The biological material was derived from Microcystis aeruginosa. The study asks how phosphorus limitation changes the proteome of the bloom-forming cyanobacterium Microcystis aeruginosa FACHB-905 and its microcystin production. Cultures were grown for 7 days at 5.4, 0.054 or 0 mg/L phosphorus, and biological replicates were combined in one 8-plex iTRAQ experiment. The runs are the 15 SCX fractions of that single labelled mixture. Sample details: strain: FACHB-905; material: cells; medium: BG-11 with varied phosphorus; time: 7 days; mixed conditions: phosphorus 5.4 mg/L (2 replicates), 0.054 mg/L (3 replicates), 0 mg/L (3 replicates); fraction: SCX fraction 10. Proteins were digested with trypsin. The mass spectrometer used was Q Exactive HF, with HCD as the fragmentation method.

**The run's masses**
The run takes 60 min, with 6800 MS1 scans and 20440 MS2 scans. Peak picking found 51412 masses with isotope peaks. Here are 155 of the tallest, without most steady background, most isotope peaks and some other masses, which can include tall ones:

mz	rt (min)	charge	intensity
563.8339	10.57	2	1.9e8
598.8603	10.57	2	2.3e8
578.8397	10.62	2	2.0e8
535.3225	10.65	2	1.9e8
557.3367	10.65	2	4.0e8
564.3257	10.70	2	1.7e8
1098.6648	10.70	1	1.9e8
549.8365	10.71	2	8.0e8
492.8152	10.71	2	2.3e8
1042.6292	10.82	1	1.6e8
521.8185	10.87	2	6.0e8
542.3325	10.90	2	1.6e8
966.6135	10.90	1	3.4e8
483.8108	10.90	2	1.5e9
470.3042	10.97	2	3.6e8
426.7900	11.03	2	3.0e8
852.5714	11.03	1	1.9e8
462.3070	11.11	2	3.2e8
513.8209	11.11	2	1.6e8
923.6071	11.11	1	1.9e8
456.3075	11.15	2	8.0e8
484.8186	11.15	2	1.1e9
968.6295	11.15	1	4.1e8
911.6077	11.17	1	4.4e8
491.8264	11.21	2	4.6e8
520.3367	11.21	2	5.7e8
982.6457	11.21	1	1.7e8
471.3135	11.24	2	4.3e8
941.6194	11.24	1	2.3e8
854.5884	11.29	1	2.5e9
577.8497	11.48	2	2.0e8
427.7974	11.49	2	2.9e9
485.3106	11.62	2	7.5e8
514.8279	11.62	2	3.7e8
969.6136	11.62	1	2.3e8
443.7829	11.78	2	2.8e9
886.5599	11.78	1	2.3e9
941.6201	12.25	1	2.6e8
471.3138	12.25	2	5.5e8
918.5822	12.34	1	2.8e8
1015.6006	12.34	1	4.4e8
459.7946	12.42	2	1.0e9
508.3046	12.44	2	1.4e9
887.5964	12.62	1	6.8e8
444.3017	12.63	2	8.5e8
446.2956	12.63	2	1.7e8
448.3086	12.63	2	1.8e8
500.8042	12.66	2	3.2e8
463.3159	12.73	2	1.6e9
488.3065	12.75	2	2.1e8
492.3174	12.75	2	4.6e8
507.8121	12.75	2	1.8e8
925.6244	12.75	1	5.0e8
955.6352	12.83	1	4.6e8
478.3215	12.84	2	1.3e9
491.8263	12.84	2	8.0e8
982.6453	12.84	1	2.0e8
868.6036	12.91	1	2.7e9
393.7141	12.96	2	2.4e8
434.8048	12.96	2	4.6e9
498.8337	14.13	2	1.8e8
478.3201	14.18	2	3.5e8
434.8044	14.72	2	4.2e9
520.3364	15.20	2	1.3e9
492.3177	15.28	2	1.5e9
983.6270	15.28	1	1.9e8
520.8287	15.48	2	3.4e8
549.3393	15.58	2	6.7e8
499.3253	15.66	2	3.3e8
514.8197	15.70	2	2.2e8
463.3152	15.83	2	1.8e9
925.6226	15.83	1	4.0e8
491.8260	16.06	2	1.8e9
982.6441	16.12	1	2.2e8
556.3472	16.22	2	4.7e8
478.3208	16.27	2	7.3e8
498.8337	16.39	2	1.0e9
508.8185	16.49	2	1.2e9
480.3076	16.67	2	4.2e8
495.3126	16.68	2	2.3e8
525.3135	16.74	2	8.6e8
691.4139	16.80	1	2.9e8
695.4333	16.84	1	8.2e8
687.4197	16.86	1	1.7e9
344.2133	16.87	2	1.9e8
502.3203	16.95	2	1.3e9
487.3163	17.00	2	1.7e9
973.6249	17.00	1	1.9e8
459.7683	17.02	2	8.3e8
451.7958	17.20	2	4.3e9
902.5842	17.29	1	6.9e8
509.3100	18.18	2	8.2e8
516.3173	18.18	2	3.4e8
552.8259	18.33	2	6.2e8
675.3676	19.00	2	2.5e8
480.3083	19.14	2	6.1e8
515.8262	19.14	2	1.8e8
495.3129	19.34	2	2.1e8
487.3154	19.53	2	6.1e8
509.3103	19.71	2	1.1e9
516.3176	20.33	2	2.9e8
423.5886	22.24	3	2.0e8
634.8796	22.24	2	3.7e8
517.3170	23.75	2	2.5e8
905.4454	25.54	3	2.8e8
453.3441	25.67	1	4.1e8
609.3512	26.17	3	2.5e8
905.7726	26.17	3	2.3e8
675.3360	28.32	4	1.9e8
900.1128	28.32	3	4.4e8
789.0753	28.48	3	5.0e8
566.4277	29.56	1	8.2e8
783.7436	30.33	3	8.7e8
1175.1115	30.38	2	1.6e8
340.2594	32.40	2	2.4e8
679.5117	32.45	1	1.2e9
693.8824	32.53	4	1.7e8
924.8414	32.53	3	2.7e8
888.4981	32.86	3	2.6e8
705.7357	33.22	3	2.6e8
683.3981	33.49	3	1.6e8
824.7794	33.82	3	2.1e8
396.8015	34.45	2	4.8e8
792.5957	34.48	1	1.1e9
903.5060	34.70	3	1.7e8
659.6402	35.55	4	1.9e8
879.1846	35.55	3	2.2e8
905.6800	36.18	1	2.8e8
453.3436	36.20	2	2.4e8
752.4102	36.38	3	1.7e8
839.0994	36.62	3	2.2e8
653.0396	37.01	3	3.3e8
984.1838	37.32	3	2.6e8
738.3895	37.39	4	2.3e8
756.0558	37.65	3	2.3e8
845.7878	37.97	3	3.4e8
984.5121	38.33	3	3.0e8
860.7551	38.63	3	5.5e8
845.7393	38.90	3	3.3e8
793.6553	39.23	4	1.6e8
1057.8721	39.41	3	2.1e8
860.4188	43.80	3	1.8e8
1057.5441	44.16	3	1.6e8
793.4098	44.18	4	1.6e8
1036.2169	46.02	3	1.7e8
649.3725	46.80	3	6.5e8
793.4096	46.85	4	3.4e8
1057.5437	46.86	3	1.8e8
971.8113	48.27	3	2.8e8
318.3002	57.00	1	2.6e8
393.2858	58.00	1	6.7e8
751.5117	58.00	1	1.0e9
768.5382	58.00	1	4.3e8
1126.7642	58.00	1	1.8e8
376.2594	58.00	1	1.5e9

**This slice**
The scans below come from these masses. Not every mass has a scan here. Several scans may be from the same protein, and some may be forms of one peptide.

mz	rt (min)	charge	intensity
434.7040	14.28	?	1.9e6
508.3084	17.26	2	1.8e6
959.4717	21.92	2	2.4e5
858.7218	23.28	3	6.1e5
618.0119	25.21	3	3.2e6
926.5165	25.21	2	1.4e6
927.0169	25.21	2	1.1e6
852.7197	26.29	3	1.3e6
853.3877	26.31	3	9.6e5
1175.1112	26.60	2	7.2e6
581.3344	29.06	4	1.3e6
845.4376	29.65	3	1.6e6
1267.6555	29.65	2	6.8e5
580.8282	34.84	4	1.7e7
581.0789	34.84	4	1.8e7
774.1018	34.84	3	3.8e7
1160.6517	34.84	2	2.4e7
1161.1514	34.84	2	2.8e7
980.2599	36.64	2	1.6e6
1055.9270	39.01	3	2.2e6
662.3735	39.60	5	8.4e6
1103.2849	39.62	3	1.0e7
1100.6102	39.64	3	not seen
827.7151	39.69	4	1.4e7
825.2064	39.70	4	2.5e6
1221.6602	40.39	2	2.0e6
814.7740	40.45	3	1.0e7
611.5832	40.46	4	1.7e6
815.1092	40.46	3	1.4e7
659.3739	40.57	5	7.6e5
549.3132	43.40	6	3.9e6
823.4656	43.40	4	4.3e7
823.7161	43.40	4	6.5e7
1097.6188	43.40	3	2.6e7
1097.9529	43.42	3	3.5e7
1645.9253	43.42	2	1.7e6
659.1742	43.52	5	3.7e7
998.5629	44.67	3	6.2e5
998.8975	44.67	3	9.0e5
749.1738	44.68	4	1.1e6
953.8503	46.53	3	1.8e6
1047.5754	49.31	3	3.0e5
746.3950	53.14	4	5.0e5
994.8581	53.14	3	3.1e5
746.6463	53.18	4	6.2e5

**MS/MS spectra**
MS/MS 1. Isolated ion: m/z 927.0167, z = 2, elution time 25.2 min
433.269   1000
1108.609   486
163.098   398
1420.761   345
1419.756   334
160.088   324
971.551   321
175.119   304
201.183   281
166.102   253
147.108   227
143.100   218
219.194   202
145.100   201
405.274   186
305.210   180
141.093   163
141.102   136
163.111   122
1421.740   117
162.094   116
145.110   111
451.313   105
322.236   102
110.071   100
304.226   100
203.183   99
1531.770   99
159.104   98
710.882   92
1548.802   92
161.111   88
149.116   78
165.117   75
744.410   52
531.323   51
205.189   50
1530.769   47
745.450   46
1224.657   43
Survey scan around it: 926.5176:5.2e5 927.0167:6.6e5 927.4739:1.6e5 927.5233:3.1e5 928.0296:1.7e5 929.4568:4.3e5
Best match: (itraq8)-QPVDHPETLATAIR picked at isotope +1, probability 85% / something else, probability 15%
What each peak is:
y1	175.119
y5	531.323
y7	745.450
y9	971.551
y10	1108.609
y13	1419.756
b1	433.269
b4	744.410
a1	405.274
imm H	110.071
intact tag	305.210
y13 isotope	1420.761

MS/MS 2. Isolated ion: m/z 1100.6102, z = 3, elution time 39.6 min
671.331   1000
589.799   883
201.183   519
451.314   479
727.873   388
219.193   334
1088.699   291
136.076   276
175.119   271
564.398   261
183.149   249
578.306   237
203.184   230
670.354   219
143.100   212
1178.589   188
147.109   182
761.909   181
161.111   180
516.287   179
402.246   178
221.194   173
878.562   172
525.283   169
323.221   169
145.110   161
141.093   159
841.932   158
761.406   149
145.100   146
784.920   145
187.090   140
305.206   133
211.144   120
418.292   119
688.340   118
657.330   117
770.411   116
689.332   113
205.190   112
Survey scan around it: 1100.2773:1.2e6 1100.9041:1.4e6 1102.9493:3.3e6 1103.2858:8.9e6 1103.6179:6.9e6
Best match: (itraq8)-RETETQEYLIN(deam)EVEGLPISQVLK(itraq8) picked at isotope +2, probability 60% / (itraq8)-RETETQEYLINEVEGLPISQVLK(itraq8) picked at isotope +3, probability 30%
The extra dalton could be deamidation or an isotope peak.
What each peak is for the first candidate:
y1	451.314
y2	564.398
y5	878.562
y7	1088.699
b6++	525.283
b7	1178.589
b7++	589.799
b8++	671.331
b9++	727.873
b11++	841.932
internal-LP-CO	183.149
internal-LP	211.144
imm Y	136.076

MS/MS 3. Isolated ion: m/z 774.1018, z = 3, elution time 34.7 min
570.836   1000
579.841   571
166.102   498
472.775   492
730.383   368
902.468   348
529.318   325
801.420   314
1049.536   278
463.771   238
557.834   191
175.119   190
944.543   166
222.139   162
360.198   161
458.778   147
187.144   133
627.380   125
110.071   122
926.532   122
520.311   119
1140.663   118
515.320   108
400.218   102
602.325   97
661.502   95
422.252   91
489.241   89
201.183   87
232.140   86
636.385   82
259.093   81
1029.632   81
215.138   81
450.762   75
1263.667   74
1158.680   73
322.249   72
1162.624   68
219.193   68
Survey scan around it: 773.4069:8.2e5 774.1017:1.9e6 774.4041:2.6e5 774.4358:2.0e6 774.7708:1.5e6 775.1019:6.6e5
Best match: (itraq8)-RPTPSTITLFTAGALEQGR, probability 99%
What each peak is:
y1	175.119
y2	232.140
y3	360.198
y4	489.241
y5	602.325
y7	730.383
y8	801.420
y9	902.468
y10	1049.536
y11	1162.624
y12	1263.667
b5++	422.252
b6	944.543
b6++	472.775
b7++	529.318
b8	1158.680
b8++	579.841
b9++	636.385
b6-H2O	926.532
b6-H2O++	463.771
b7-H2O++	520.311
b8-H2O	1140.663
b8-H2O++	570.836
b9-H2O++	627.380
internal-TI-CO	187.144
internal-TI	215.138

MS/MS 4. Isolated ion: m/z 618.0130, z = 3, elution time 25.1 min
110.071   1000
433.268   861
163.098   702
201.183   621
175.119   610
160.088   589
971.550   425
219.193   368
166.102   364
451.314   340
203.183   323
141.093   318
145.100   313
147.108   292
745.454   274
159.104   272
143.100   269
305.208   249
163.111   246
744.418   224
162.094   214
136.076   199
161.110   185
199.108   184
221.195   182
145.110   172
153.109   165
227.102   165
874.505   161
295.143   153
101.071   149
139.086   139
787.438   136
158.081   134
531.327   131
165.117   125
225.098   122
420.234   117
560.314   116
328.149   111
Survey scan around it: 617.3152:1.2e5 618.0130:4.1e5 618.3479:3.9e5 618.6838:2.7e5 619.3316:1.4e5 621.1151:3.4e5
Best match: (itraq8)-QPVDHPETLATAIR, probability 99%
What each peak is:
y1	175.119
y5	531.327
y7	745.454
y8	874.505
y9	971.550
b1	433.268
b4	744.418
internal-PET	328.149
imm Q	101.071
imm H	110.071

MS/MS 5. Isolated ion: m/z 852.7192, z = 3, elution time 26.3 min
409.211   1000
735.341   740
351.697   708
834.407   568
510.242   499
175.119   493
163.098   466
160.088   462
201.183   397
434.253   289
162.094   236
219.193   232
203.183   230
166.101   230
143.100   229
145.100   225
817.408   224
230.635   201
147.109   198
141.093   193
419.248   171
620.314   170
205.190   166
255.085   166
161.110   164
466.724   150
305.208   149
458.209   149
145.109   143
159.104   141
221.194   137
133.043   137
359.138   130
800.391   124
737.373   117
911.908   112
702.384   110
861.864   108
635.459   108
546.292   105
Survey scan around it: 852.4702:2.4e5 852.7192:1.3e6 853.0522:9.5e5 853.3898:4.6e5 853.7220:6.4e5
Best match: (itraq8)-EGEDVPTC(cam)VMDSN(deam)DLERER, probability 99%
What each peak is:
y1	175.119
y3++	230.635
y5	702.384
y5++	351.697
y6	817.408
y6++	409.211
y7++	466.724
y8++	510.242
y14++	861.864
b1	434.253
b3	620.314
b4	735.341
b5	834.407
y6-NH3	800.391
y7-NH3++	458.209
internal-PTC(cam)	359.138
imm C(cam)	133.043
intact tag	305.208

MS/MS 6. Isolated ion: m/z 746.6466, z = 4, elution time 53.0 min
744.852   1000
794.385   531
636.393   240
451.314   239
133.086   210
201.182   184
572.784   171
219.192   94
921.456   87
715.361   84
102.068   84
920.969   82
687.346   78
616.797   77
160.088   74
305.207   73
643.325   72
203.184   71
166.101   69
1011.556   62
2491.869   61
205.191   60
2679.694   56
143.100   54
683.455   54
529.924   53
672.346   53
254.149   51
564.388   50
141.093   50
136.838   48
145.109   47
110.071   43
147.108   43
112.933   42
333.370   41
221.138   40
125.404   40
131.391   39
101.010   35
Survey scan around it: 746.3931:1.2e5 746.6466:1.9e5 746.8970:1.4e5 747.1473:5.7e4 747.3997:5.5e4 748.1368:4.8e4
Best match: (itraq8)-ESGHPGGFASAADVIASLMMLGQK(itraq8) picked at isotope +1, probability 90%
What each peak is:
y1	451.314
y3	636.393
y6	1011.556
b4	715.361
b9++	572.784
b13++	744.852
b14++	794.385
imm H	110.071

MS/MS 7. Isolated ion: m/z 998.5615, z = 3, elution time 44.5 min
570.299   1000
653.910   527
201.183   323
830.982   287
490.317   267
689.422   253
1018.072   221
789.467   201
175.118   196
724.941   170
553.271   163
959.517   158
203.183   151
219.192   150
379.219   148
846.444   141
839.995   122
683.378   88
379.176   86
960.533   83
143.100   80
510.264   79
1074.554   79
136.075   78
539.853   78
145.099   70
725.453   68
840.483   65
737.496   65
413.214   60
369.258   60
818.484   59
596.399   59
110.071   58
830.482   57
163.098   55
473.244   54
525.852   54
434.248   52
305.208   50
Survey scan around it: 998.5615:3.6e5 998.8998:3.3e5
Best match: (itraq8)-K(itraq8)LEVLDAAETLQDLYIPPSNR, probability 99%
What each peak is:
y1	175.118
y4	473.244
y5	570.299
y6	683.378
y7	846.444
y8	959.517
y9	1074.554
b1++	369.258
b3++	490.317
b4++	539.853
b5++	596.399
b6++	653.910
b7++	689.422
b8++	724.941
b9++	789.467
b10++	839.995
b13++	1018.072
y5-NH3	553.271
b10-H2O++	830.982
imm Y	136.075

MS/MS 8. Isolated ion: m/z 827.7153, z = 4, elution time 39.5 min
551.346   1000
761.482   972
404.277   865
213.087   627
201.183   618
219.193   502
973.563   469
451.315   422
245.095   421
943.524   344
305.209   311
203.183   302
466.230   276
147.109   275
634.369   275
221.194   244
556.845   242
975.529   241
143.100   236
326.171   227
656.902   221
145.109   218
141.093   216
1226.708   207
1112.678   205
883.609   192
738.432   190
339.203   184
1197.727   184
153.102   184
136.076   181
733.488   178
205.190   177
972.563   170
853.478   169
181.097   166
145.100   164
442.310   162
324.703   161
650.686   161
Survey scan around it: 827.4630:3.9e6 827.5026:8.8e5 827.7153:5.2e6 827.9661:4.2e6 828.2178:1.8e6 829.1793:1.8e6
Best match: (itraq8)-VFPLPDLGTLPM(ox)TEYTVGGDK(itraq8)K(itraq8) picked at isotope +1, probability 99%
What each peak is:
y1	451.315
y2	883.609
y2++	442.310
y5	1112.678
y5++	556.845
y7++	656.902
y8++	738.432
y10++	853.478
y12++	975.529
y12+++	650.686
b1	404.277
b2	551.346
b4	761.482
b6	973.563
y12-CH4SO++	943.524
b9-H2O	1226.708
a4	733.488
internal-PD	213.087
internal-PM(ox)	245.095
internal-LPD	326.171
imm Y	136.076
intact tag	305.209

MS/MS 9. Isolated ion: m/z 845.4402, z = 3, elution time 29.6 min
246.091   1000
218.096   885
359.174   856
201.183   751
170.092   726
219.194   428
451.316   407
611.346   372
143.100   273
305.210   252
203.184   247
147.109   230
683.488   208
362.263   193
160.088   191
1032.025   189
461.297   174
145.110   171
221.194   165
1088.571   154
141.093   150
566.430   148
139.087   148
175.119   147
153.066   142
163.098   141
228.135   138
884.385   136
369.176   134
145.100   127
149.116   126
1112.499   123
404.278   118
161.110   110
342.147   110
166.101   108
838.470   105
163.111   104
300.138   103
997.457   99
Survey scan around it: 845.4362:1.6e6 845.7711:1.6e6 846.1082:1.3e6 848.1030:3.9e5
Best match: NMIIGESNRPQDVEINIC(cam)K(itraq8), probability 90%
What each peak is:
y1	451.316
y2	611.346
y4	838.470
y15++	1032.025
y16++	1088.571
b2	246.091
b3	359.174
b3-NH3	342.147
a2	218.096
intact tag	305.210

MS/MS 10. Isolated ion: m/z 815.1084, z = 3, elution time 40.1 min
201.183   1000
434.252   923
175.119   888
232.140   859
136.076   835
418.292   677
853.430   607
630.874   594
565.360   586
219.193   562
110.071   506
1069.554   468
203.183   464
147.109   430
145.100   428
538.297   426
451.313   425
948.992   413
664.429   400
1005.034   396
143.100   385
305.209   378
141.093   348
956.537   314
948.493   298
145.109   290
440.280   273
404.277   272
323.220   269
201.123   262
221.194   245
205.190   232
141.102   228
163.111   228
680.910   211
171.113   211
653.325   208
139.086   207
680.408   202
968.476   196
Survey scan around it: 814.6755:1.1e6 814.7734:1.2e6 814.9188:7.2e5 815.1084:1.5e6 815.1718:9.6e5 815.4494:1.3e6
Best match: (itraq8)-EIGC(cam)LTVGVVTRPFTFEGR picked at isotope +1, probability 80% / something else, probability 20%
What each peak is:
y1	175.119
y2	232.140
y17++	948.493
y18++	1005.034
b1	434.252
y17++ isotope	948.992

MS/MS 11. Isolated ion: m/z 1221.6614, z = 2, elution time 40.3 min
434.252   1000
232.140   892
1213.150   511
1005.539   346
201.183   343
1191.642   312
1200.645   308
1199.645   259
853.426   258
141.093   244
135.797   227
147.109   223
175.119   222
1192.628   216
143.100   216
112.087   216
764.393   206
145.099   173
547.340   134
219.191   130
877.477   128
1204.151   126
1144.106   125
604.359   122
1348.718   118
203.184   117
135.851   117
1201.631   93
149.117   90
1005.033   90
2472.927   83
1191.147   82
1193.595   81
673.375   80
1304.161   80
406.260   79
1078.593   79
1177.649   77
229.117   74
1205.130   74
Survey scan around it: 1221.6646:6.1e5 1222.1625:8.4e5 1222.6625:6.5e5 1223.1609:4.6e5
Best match: (itraq8)-EIGC(cam)LTVGVVTRPFTFEGR, probability 90%
What each peak is:
y1	175.119
y2	232.140
y7	853.426
y18++	1005.033
b1	434.252
b2	547.340
b3	604.359
b4	764.393
b5	877.477
y10-H2O	1191.642
y10-NH3	1192.628
y12-NH3	1348.718
a1	406.260
parent-NH3++	1213.150
imm R-NH3	112.087

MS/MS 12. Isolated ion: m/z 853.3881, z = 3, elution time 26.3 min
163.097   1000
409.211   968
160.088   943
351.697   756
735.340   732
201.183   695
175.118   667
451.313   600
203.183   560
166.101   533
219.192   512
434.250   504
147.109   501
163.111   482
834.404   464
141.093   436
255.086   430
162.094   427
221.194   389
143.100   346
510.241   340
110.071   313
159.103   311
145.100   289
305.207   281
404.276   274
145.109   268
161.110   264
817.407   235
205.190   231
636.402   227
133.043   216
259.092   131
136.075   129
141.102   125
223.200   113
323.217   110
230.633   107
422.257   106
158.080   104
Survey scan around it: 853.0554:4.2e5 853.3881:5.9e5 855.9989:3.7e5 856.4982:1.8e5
Best match: (itraq8)-EGEDVPTC(cam)VMDSN(deam)DLERER picked at isotope +2, probability 75% / something else, probability 25%
What each peak is:
y1	175.118
y3++	230.633
y5++	351.697
y6	817.407
y6++	409.211
y8++	510.241
b1	434.250
b4	735.340
b5	834.404
imm C(cam)	133.043

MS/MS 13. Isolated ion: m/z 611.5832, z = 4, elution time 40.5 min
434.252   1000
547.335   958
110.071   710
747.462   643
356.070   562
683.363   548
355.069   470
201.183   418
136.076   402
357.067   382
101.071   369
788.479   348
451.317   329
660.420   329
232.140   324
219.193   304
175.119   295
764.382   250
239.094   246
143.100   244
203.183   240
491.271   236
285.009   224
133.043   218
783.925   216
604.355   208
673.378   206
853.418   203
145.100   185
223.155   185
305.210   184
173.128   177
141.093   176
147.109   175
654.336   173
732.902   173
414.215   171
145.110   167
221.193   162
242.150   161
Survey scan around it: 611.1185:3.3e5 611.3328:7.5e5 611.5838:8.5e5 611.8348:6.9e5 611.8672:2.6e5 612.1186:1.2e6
Best match: (itraq8)-EIGC(cam)LTVGVVTRPFTFEGR picked at isotope +1, probability 99%
What each peak is:
y1	175.119
y2	232.140
y7	853.418
y12++	683.363
y13++	732.902
b1	434.252
b2	547.335
b3	604.355
b4	764.382
imm C(cam)	133.043
intact tag	305.210

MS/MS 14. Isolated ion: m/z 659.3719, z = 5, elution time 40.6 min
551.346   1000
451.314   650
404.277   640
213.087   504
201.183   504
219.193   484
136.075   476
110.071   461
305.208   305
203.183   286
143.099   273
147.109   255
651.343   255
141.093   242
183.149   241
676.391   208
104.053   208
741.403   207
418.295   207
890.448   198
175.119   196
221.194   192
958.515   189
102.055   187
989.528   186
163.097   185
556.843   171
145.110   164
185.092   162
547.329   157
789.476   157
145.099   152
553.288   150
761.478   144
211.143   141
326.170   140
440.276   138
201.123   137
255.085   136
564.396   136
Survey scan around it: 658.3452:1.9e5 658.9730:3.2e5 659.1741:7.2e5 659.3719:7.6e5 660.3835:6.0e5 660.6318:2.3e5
Best match: (itraq8)-VFPLPDLGTLPMTEYTVGGDK(itraq8)K(itraq8) picked at isotope +2, probability 60% / something else, probability 40%
What each peak is:
y1	451.314
y5++	556.843
b1	404.277
b2	551.346
b4	761.478
y12-H2O++	958.515
internal-LPD	326.170
imm E	102.055
imm M	104.053
imm Y	136.075
intact tag	305.208

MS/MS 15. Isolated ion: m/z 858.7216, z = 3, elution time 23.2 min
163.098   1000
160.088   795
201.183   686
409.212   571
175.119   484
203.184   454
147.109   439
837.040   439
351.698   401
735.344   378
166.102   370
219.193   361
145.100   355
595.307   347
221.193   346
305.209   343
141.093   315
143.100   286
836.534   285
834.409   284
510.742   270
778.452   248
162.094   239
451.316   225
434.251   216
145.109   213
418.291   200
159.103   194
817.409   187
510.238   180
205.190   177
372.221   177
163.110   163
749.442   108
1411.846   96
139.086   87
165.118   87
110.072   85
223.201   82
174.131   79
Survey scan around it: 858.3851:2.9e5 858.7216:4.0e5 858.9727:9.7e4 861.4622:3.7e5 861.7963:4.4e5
Best match: (itraq8)-EGEDVPTC(cam)VM(ox)DSN(deam)DLERER picked at isotope +2, probability 80% / something else, probability 20%
What each peak is:
y1	175.119
y5++	351.698
y6	817.409
y6++	409.212
y8++	510.238
b1	434.251
b4	735.344
b5	834.409
intact tag	305.209
y8++ isotope	510.742

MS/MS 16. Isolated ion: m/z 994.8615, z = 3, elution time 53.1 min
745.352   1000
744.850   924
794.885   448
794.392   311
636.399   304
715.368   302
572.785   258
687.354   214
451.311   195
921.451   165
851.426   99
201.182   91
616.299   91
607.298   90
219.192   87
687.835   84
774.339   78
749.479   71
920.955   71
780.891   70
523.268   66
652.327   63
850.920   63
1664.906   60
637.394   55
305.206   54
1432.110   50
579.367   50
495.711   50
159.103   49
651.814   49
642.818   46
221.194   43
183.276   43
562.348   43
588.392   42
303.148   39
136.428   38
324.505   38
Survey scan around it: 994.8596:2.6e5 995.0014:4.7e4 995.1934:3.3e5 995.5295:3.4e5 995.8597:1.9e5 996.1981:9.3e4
Best match: (itraq8)-ESGHPGGFASAADVIASLMMLGQK(itraq8), probability 99%
What each peak is:
y1	451.311
y2	579.367
y3	636.399
y4	749.479
b4	715.368
b9++	572.785
b10++	616.299
b11++	651.814
b12++	687.354
b13++	744.850
b14++	794.392
b15++	850.920
y2-NH3	562.348
b6-H2O	851.426
b10-H2O++	607.298
b11-H2O++	642.818
b17-H2O++	920.955
b13++ isotope	745.352

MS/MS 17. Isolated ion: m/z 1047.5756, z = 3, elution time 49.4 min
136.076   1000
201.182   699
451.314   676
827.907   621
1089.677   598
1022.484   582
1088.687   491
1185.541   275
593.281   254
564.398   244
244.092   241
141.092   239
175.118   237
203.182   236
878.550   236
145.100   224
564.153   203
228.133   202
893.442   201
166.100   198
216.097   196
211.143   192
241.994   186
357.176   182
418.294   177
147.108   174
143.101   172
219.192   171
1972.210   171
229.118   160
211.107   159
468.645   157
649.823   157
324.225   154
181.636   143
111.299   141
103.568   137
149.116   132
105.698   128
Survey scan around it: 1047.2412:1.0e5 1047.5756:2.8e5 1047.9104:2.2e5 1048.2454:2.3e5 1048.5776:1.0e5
Best match: (itraq8)-ETETQEYLINEVEGLPISQVLK(itraq8), probability 90%
What each peak is:
y1	451.314
y2	564.398
y5	878.550
y7	1088.687
b5	893.442
b6	1022.484
b7	1185.541
internal-LPI	324.225
internal-INE	357.176
imm Y	136.076

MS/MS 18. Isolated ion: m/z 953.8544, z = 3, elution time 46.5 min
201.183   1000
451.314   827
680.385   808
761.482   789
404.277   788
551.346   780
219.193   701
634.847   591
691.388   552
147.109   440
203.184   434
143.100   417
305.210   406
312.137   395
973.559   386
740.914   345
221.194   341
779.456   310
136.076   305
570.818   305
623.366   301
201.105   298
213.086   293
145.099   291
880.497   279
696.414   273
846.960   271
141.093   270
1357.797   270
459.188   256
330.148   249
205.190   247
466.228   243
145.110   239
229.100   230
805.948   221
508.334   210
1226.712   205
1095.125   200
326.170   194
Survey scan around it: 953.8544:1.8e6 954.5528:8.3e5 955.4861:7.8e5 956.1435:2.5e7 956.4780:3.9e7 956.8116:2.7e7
Best match: (itraq8)-VFPLPDLGTLPMTEYTVGGDK(itraq8) picked at isotope +1, probability 99%
What each peak is:
y1	451.314
y3	623.366
y4	680.385
y5	779.456
y6	880.497
b1	404.277
b2	551.346
b4	761.482
b6	973.559
b10	1357.797
b9-H2O	1226.712
internal-PMT-H2O	312.137
internal-LPD	326.170
internal-PMT	330.148
internal-PMTE	459.188
imm Y	136.076
intact tag	305.210

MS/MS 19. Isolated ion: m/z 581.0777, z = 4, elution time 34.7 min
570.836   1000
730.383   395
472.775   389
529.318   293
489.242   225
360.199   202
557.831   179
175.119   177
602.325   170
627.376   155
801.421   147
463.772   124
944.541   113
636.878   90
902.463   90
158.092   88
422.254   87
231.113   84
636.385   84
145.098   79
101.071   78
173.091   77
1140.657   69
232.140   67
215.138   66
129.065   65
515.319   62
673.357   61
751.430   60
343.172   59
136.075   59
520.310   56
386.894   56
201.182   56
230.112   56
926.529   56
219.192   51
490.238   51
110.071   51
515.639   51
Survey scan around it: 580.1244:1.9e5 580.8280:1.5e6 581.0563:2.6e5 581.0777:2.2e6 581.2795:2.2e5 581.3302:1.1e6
Best match: (itraq8)-RPTPSTITLFTAGALEQGR picked at isotope +1, probability 99%
What each peak is:
y1	175.119
y2	232.140
y3	360.199
y4	489.242
y5	602.325
y6	673.357
y7	730.383
y8	801.421
y9	902.463
b5++	422.254
b6	944.541
b6++	472.775
b7++	529.318
b9++	636.385
y1-NH3	158.092
y3-NH3	343.172
b6-H2O	926.529
b6-H2O++	463.772
b7-H2O++	520.310
b8-H2O	1140.657
b8-H2O++	570.836
b9-H2O++	627.376
b11-H2O++	751.430
internal-AG	129.065
internal-TA-CO	145.098
internal-TA	173.091
internal-TI	215.138
internal-TAG	230.112
imm Q	101.071

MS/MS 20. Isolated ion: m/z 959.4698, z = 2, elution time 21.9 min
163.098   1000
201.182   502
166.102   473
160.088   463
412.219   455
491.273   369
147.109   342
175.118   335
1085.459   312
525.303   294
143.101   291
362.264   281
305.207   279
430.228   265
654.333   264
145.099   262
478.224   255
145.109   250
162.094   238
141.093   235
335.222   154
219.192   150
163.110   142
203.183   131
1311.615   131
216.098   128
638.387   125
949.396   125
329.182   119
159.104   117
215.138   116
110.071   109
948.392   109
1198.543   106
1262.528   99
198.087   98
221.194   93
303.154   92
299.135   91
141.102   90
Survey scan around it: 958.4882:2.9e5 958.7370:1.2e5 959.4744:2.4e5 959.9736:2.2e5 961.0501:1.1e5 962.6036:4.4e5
Best match: ITNTIILHSQGM(ox)DTSDR, probability 80% / something else, probability 20%
What each peak is:
y1	175.118
y4	478.224
y11	1262.528
b2	215.138
b3	329.182
b4	430.228
y9-CH4SO	948.392
y10-CH4SO	1085.459
y11-CH4SO	1198.543
y12-CH4SO	1311.615
b4-H2O	412.219
b5-H2O	525.303
b6-H2O	638.387
b12-H2O++	654.333
imm H	110.071
y9-CH4SO isotope	949.396

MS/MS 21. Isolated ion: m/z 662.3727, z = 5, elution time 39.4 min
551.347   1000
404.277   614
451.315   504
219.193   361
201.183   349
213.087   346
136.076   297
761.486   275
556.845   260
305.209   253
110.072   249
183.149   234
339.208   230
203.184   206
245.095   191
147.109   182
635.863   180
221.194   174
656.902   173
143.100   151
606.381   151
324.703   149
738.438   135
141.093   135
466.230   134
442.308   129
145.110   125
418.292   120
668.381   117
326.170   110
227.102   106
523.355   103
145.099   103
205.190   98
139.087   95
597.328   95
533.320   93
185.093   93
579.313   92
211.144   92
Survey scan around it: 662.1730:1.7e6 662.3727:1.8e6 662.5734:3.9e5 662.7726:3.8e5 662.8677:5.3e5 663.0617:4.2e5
Best match: (itraq8)-VFPLPDLGTLPM(ox)TEYTVGGDK(itraq8)K(itraq8) picked at isotope +1, probability 90%
What each peak is:
y1	451.315
y2++	442.308
y5++	556.845
y6++	606.381
y7++	656.902
y8++	738.438
b1	404.277
b2	551.347
b4	761.486
a2	523.355
internal-PL-CO	183.149
internal-PD-CO	185.093
internal-PL	211.144
internal-PD	213.087
internal-PM(ox)	245.095
internal-LPD	326.170
imm Y	136.076
intact tag	305.209

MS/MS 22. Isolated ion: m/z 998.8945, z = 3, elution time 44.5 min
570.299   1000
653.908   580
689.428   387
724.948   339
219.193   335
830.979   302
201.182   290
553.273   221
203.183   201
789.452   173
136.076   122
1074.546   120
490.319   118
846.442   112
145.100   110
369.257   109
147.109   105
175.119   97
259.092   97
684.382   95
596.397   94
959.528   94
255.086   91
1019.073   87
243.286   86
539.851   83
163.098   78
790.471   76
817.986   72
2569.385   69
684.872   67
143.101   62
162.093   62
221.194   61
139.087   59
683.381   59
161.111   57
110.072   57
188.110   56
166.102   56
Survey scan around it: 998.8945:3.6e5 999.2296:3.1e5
Best match: (itraq8)-K(itraq8)LEVLDAAETLQDLYIPPSNR picked at isotope +1, probability 95%
What each peak is:
y1	175.119
y5	570.299
y6	683.381
y7	846.442
y8	959.528
y9	1074.546
b1++	369.257
b3++	490.319
b4++	539.851
b5++	596.397
b6++	653.908
b7++	689.428
b8++	724.948
b9++	789.452
y5-NH3	553.273
b10-H2O++	830.979
imm Y	136.076
y6 isotope	684.382

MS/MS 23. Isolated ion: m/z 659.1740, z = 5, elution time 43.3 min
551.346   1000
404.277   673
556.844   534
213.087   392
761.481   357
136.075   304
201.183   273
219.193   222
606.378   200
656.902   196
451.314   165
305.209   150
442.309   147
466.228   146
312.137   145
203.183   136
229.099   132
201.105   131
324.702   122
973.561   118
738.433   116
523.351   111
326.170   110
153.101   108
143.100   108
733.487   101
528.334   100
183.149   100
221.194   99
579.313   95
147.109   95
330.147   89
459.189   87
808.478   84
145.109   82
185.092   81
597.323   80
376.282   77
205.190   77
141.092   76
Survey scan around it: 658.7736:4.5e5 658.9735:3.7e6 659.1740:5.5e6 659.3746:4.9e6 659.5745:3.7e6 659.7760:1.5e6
Best match: (itraq8)-VFPLPDLGTLPMTEYTVGGDK(itraq8)K(itraq8) picked at isotope +1, probability 99%
What each peak is:
y1	451.314
y2++	442.309
y4++	528.334
y5++	556.844
y6++	606.378
y7++	656.902
y8++	738.433
b1	404.277
b2	551.346
b4	761.481
b6	973.561
a1	376.282
a2	523.351
a4	733.487
internal-PD-CO	185.092
internal-PM-CO	201.105
internal-PD	213.087
internal-PM	229.099
internal-PMT-H2O	312.137
internal-LPD	326.170
internal-PMT	330.147
internal-PMTE	459.189
internal-PDLGTL	597.323
imm Y	136.075
intact tag	305.209

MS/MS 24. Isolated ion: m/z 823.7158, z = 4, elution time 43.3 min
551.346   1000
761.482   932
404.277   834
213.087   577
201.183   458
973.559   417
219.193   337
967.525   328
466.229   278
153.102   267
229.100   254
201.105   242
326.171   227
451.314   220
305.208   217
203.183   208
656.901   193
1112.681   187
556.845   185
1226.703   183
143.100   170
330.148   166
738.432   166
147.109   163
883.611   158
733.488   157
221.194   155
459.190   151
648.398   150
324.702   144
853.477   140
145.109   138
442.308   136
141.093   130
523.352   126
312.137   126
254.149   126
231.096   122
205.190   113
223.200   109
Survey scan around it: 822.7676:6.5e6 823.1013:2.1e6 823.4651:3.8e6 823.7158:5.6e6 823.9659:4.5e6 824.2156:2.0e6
Best match: (itraq8)-VFPLPDLGTLPMTEYTVGGDK(itraq8)K(itraq8) picked at isotope +1, probability 99%
What each peak is:
y1	451.314
y2	883.611
y2++	442.308
y5	1112.681
y5++	556.845
y7++	656.901
y8++	738.432
y10++	853.477
y12++	967.525
b1	404.277
b2	551.346
b3	648.398
b4	761.482
b6	973.559
b9-H2O	1226.703
a2	523.352
a4	733.488
internal-PM-CO	201.105
internal-PD	213.087
internal-PM	229.100
internal-TE	231.096
internal-PMT-H2O	312.137
internal-LPD	326.171
internal-PMT	330.148
internal-PMTE	459.190
intact tag	305.208

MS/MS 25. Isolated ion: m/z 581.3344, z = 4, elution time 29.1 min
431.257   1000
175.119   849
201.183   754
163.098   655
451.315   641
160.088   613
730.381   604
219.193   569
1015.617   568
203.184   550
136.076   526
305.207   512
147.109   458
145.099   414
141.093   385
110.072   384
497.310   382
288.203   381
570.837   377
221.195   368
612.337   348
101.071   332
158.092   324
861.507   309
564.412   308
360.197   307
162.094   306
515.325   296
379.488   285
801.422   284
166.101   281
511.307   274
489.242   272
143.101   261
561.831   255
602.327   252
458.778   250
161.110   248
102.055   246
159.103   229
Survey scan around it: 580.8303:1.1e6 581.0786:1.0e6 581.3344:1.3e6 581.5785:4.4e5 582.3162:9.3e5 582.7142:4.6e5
Best match: (itraq8)-RPTPSTITLFTAGALEQGR picked at isotope +2, probability 85% / something else, probability 15%
What each peak is:
y1	175.119
y3	360.197
y4	489.242
y5	602.327
y7	730.381
y8	801.422
y1-NH3	158.092
b8-H2O++	570.837
imm Q	101.071
imm E	102.055

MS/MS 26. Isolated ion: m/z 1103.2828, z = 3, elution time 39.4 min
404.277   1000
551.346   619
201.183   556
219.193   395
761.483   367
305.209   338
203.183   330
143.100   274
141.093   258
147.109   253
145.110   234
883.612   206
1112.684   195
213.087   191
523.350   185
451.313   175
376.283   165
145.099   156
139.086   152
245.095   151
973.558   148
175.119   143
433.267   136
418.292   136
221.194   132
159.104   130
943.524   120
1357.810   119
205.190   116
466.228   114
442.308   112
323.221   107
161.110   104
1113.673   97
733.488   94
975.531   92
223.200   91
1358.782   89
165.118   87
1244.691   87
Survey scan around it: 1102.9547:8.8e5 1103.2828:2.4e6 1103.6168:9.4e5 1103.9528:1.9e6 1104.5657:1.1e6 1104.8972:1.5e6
Best match: (itraq8)-VFPLPDLGTLPM(ox)TEYTVGGDK(itraq8)K(itraq8) picked at isotope +1, probability 90%
What each peak is:
y1	451.313
y2	883.612
y2++	442.308
y5	1112.684
y12++	975.531
b1	404.277
b2	551.346
b4	761.483
b6	973.558
b10	1357.810
y12-CH4SO++	943.524
a1	376.283
a2	523.350
a4	733.488
internal-PD	213.087
internal-PM(ox)	245.095
intact tag	305.209

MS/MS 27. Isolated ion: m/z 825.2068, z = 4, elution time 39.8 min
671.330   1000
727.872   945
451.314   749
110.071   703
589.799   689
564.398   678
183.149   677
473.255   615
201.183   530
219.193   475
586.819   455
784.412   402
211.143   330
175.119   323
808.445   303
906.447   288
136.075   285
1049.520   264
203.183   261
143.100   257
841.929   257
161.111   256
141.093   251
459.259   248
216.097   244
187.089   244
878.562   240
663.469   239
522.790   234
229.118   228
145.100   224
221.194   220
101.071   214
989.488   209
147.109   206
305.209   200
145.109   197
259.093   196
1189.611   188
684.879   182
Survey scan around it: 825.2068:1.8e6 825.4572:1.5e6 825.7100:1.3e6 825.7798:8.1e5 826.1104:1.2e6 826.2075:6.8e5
Against scan 17, the neutral mass is about 157.09 Da heavier. Shared peaks include scan 17's y1, y2 and y5.
Best match: (itraq8)-RETETQEYLIN(deam)EVEGLPISQVLK(itraq8), probability 90%
What each peak is:
y1	451.314
y2	564.398
y3	663.469
y5	878.562
b7++	589.799
b8++	671.330
b9++	727.872
b10++	784.412
b11++	841.929
b12++	906.447
imm Q	101.071
imm Y	136.075
intact tag	305.209

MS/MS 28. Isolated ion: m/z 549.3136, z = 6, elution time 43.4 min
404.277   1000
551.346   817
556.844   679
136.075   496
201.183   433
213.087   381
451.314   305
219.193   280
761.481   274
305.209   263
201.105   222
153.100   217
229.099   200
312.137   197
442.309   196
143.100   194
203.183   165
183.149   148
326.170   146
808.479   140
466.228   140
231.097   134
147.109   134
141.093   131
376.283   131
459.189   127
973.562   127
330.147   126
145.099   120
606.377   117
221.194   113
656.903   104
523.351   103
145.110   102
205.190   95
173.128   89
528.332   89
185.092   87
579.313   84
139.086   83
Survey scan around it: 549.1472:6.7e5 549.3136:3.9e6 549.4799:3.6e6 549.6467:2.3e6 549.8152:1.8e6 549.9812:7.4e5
Best match: (itraq8)-VFPLPDLGTLPMTEYTVGGDK(itraq8)K(itraq8), probability 90%
What each peak is:
y1	451.314
y2++	442.309
y4++	528.332
y5++	556.844
y6++	606.377
y7++	656.903
b1	404.277
b2	551.346
b4	761.481
b6	973.562
a1	376.283
a2	523.351
internal-PD-CO	185.092
internal-PM-CO	201.105
internal-PD	213.087
internal-PM	229.099
internal-TE	231.097
internal-PMT-H2O	312.137
internal-LPD	326.170
internal-PMT	330.147
internal-PMTE	459.189
imm Y	136.075
intact tag	305.209

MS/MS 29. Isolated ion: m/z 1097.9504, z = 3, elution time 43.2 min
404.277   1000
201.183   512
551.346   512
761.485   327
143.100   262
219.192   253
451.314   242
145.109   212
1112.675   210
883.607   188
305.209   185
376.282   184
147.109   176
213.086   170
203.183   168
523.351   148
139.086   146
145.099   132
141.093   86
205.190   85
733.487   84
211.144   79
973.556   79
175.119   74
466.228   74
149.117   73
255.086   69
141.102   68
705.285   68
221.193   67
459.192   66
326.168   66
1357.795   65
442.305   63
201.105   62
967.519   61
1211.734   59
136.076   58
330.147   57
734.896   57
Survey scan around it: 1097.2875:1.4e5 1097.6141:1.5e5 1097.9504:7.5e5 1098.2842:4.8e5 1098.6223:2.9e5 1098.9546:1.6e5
Best match: (itraq8)-VFPLPDLGTLPMTEYTVGGDK(itraq8)K(itraq8) picked at isotope +1, probability 90%
What each peak is:
y1	451.314
y2	883.607
y2++	442.305
y5	1112.675
y6	1211.734
y12++	967.519
b1	404.277
b2	551.346
b4	761.485
b6	973.556
b10	1357.795
a1	376.282
a2	523.351
a4	733.487
internal-PL	211.144
internal-PD	213.086
internal-LPD	326.168
internal-PMT	330.147
imm Y	136.076
intact tag	305.209

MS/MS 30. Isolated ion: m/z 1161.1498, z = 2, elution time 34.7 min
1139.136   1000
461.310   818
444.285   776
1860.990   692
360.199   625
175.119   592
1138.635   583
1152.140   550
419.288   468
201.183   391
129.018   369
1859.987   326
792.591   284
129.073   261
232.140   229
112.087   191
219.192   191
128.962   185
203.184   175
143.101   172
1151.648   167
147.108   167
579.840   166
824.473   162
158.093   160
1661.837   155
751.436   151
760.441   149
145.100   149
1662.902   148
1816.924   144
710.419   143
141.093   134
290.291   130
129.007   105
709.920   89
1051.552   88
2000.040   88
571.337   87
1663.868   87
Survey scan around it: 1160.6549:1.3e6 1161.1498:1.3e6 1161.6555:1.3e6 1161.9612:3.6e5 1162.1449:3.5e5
Best match: (itraq8)-RPTPSTITLFTAGALEQGR picked at isotope +1, probability 90%
What each peak is:
y1	175.119
y2	232.140
y3	360.199
y18	1859.987
b1	461.310
b10++	709.920
b11++	760.441
b13++	824.473
y1-NH3	158.093
b11-H2O++	751.436
parent-H2O++	1151.648
parent-NH3++	1152.140
imm R-NH3	112.087
b10++ isotope	710.419
y18 isotope	1860.990

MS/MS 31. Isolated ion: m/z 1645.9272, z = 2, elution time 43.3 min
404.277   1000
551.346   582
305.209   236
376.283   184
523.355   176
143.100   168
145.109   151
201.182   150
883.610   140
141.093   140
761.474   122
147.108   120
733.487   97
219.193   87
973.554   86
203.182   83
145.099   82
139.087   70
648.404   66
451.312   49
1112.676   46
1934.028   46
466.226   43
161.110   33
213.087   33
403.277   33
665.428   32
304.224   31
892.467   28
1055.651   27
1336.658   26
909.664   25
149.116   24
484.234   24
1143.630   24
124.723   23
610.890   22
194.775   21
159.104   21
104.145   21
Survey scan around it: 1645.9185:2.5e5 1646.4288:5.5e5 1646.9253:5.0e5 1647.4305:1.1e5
Same neutral mass as scan 28, in a different charge state and at about the same time. Recurring here: that scan's b1, b2, b4, b6 and y1.
Best match: (itraq8)-VFPLPDLGTLPMTEYTVGGDK(itraq8)K(itraq8), probability 90%
What each peak is:
y1	451.312
y2	883.610
y4	1055.651
y5	1112.676
y12	1934.028
b1	404.277
b2	551.346
b4	761.474
b6	973.554
a1	376.283
a2	523.355
a4	733.487
internal-PDLGT	484.234
intact tag	305.209

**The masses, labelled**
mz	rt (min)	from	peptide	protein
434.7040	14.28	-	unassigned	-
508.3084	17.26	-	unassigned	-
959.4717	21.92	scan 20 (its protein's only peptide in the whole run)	ITNTIILHSQGM(ox)DTSDR (uncertain)	cpcT3, if the peptide is right (rests on one peptide)
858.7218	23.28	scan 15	(itraq8)-EGEDVPTC(cam)VM(ox)DSN(deam)DLERER picked at isotope +2 (uncertain)	bipA, if the peptide is right
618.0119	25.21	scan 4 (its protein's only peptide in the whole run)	(itraq8)-QPVDHPETLATAIR	thrC (rests on one peptide)
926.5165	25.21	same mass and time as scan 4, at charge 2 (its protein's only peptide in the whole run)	(itraq8)-QPVDHPETLATAIR	thrC (rests on one peptide)
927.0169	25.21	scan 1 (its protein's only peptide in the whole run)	(itraq8)-QPVDHPETLATAIR picked at isotope +1	thrC (rests on one peptide)
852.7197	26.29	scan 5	(itraq8)-EGEDVPTC(cam)VMDSN(deam)DLERER	bipA
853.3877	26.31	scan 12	(itraq8)-EGEDVPTC(cam)VMDSN(deam)DLERER picked at isotope +2 (uncertain)	bipA, if the peptide is right
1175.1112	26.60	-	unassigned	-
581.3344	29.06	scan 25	(itraq8)-RPTPSTITLFTAGALEQGR picked at isotope +2	Transketolase, central region (B0JR93)
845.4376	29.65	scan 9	NMIIGESNRPQDVEINIC(cam)K(itraq8)	bipA
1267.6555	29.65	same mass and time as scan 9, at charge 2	NMIIGESNRPQDVEINIC(cam)K(itraq8)	bipA
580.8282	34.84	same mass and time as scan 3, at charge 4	(itraq8)-RPTPSTITLFTAGALEQGR	Transketolase, central region (B0JR93)
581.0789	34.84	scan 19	(itraq8)-RPTPSTITLFTAGALEQGR picked at isotope +1	Transketolase, central region (B0JR93)
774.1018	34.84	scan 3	(itraq8)-RPTPSTITLFTAGALEQGR	Transketolase, central region (B0JR93)
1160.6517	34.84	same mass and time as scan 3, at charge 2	(itraq8)-RPTPSTITLFTAGALEQGR	Transketolase, central region (B0JR93)
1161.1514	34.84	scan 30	(itraq8)-RPTPSTITLFTAGALEQGR picked at isotope +1	Transketolase, central region (B0JR93)
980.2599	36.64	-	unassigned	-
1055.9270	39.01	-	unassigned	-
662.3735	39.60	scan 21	(itraq8)-VFPLPDLGTLPM(ox)TEYTVGGDK(itraq8)K(itraq8) picked at isotope +1	Transketolase, central region (B0JR93)
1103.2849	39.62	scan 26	(itraq8)-VFPLPDLGTLPM(ox)TEYTVGGDK(itraq8)K(itraq8) picked at isotope +1	Transketolase, central region (B0JR93)
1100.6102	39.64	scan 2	(itraq8)-RETETQEYLIN(deam)EVEGLPISQVLK(itraq8) picked at isotope +2 (uncertain)	Uncharacterized protein (B0JJW7)
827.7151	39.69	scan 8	(itraq8)-VFPLPDLGTLPM(ox)TEYTVGGDK(itraq8)K(itraq8) picked at isotope +1	Transketolase, central region (B0JR93)
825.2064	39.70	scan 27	(itraq8)-RETETQEYLIN(deam)EVEGLPISQVLK(itraq8)	Uncharacterized protein (B0JJW7)
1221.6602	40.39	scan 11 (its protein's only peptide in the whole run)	(itraq8)-EIGC(cam)LTVGVVTRPFTFEGR	ftsZ (rests on one peptide)
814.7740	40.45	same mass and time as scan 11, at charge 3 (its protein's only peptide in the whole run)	(itraq8)-EIGC(cam)LTVGVVTRPFTFEGR	ftsZ (rests on one peptide)
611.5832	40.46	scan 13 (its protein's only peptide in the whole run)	(itraq8)-EIGC(cam)LTVGVVTRPFTFEGR picked at isotope +1	ftsZ (rests on one peptide)
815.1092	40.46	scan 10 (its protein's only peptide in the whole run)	(itraq8)-EIGC(cam)LTVGVVTRPFTFEGR picked at isotope +1 (uncertain)	ftsZ, if the peptide is right (rests on one peptide)
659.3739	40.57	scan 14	(itraq8)-VFPLPDLGTLPMTEYTVGGDK(itraq8)K(itraq8) picked at isotope +2 (uncertain)	Transketolase, central region (B0JR93), if the peptide is right
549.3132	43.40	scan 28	(itraq8)-VFPLPDLGTLPMTEYTVGGDK(itraq8)K(itraq8)	Transketolase, central region (B0JR93)
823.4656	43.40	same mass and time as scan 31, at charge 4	(itraq8)-VFPLPDLGTLPMTEYTVGGDK(itraq8)K(itraq8)	Transketolase, central region (B0JR93)
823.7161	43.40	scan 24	(itraq8)-VFPLPDLGTLPMTEYTVGGDK(itraq8)K(itraq8) picked at isotope +1	Transketolase, central region (B0JR93)
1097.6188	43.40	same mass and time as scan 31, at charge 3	(itraq8)-VFPLPDLGTLPMTEYTVGGDK(itraq8)K(itraq8)	Transketolase, central region (B0JR93)
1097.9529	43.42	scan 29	(itraq8)-VFPLPDLGTLPMTEYTVGGDK(itraq8)K(itraq8) picked at isotope +1	Transketolase, central region (B0JR93)
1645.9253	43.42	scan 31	(itraq8)-VFPLPDLGTLPMTEYTVGGDK(itraq8)K(itraq8)	Transketolase, central region (B0JR93)
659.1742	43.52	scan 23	(itraq8)-VFPLPDLGTLPMTEYTVGGDK(itraq8)K(itraq8) picked at isotope +1	Transketolase, central region (B0JR93)
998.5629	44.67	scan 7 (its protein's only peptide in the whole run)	(itraq8)-K(itraq8)LEVLDAAETLQDLYIPPSNR	Plasmid maintenance system killer (B0JPZ0) (rests on one peptide)
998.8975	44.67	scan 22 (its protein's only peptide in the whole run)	(itraq8)-K(itraq8)LEVLDAAETLQDLYIPPSNR picked at isotope +1	Plasmid maintenance system killer (B0JPZ0) (rests on one peptide)
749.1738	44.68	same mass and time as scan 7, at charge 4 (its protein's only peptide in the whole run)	(itraq8)-K(itraq8)LEVLDAAETLQDLYIPPSNR	Plasmid maintenance system killer (B0JPZ0) (rests on one peptide)
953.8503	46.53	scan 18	(itraq8)-VFPLPDLGTLPMTEYTVGGDK(itraq8) picked at isotope +1	Transketolase, central region (B0JR93)
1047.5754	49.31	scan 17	(itraq8)-ETETQEYLINEVEGLPISQVLK(itraq8)	Uncharacterized protein (B0JJW7)
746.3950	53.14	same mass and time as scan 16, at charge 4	(itraq8)-ESGHPGGFASAADVIASLMMLGQK(itraq8)	Transketolase, central region (B0JR93)
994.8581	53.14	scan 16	(itraq8)-ESGHPGGFASAADVIASLMMLGQK(itraq8)	Transketolase, central region (B0JR93)
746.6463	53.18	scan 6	(itraq8)-ESGHPGGFASAADVIASLMMLGQK(itraq8) picked at isotope +1	Transketolase, central region (B0JR93)

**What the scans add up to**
- Scans 2, 17 and 27: 2 peptides of Uncharacterized protein (MAE_59990, B0JJW7). These scans cover residues 110-132 of its 159 residues.
- Scans 3, 6, 8, 16, 18, 19, 21, 23, 24, 25, 26, 28, 29, 30 and 31: 4 peptides of Transketolase, central region (MAE_41400, B0JR93). These scans cover residues 71-94, 366-387 and 497-515 of its 732 residues. Scan 14 may belong here too.
- Scans 5 and 9: 2 peptides of Large ribosomal subunit assembly factor BipA (bipA, B0JH29). These scans cover residues 34-52 and 520-538 of its 597 residues. Scans 12 and 15 may belong here too.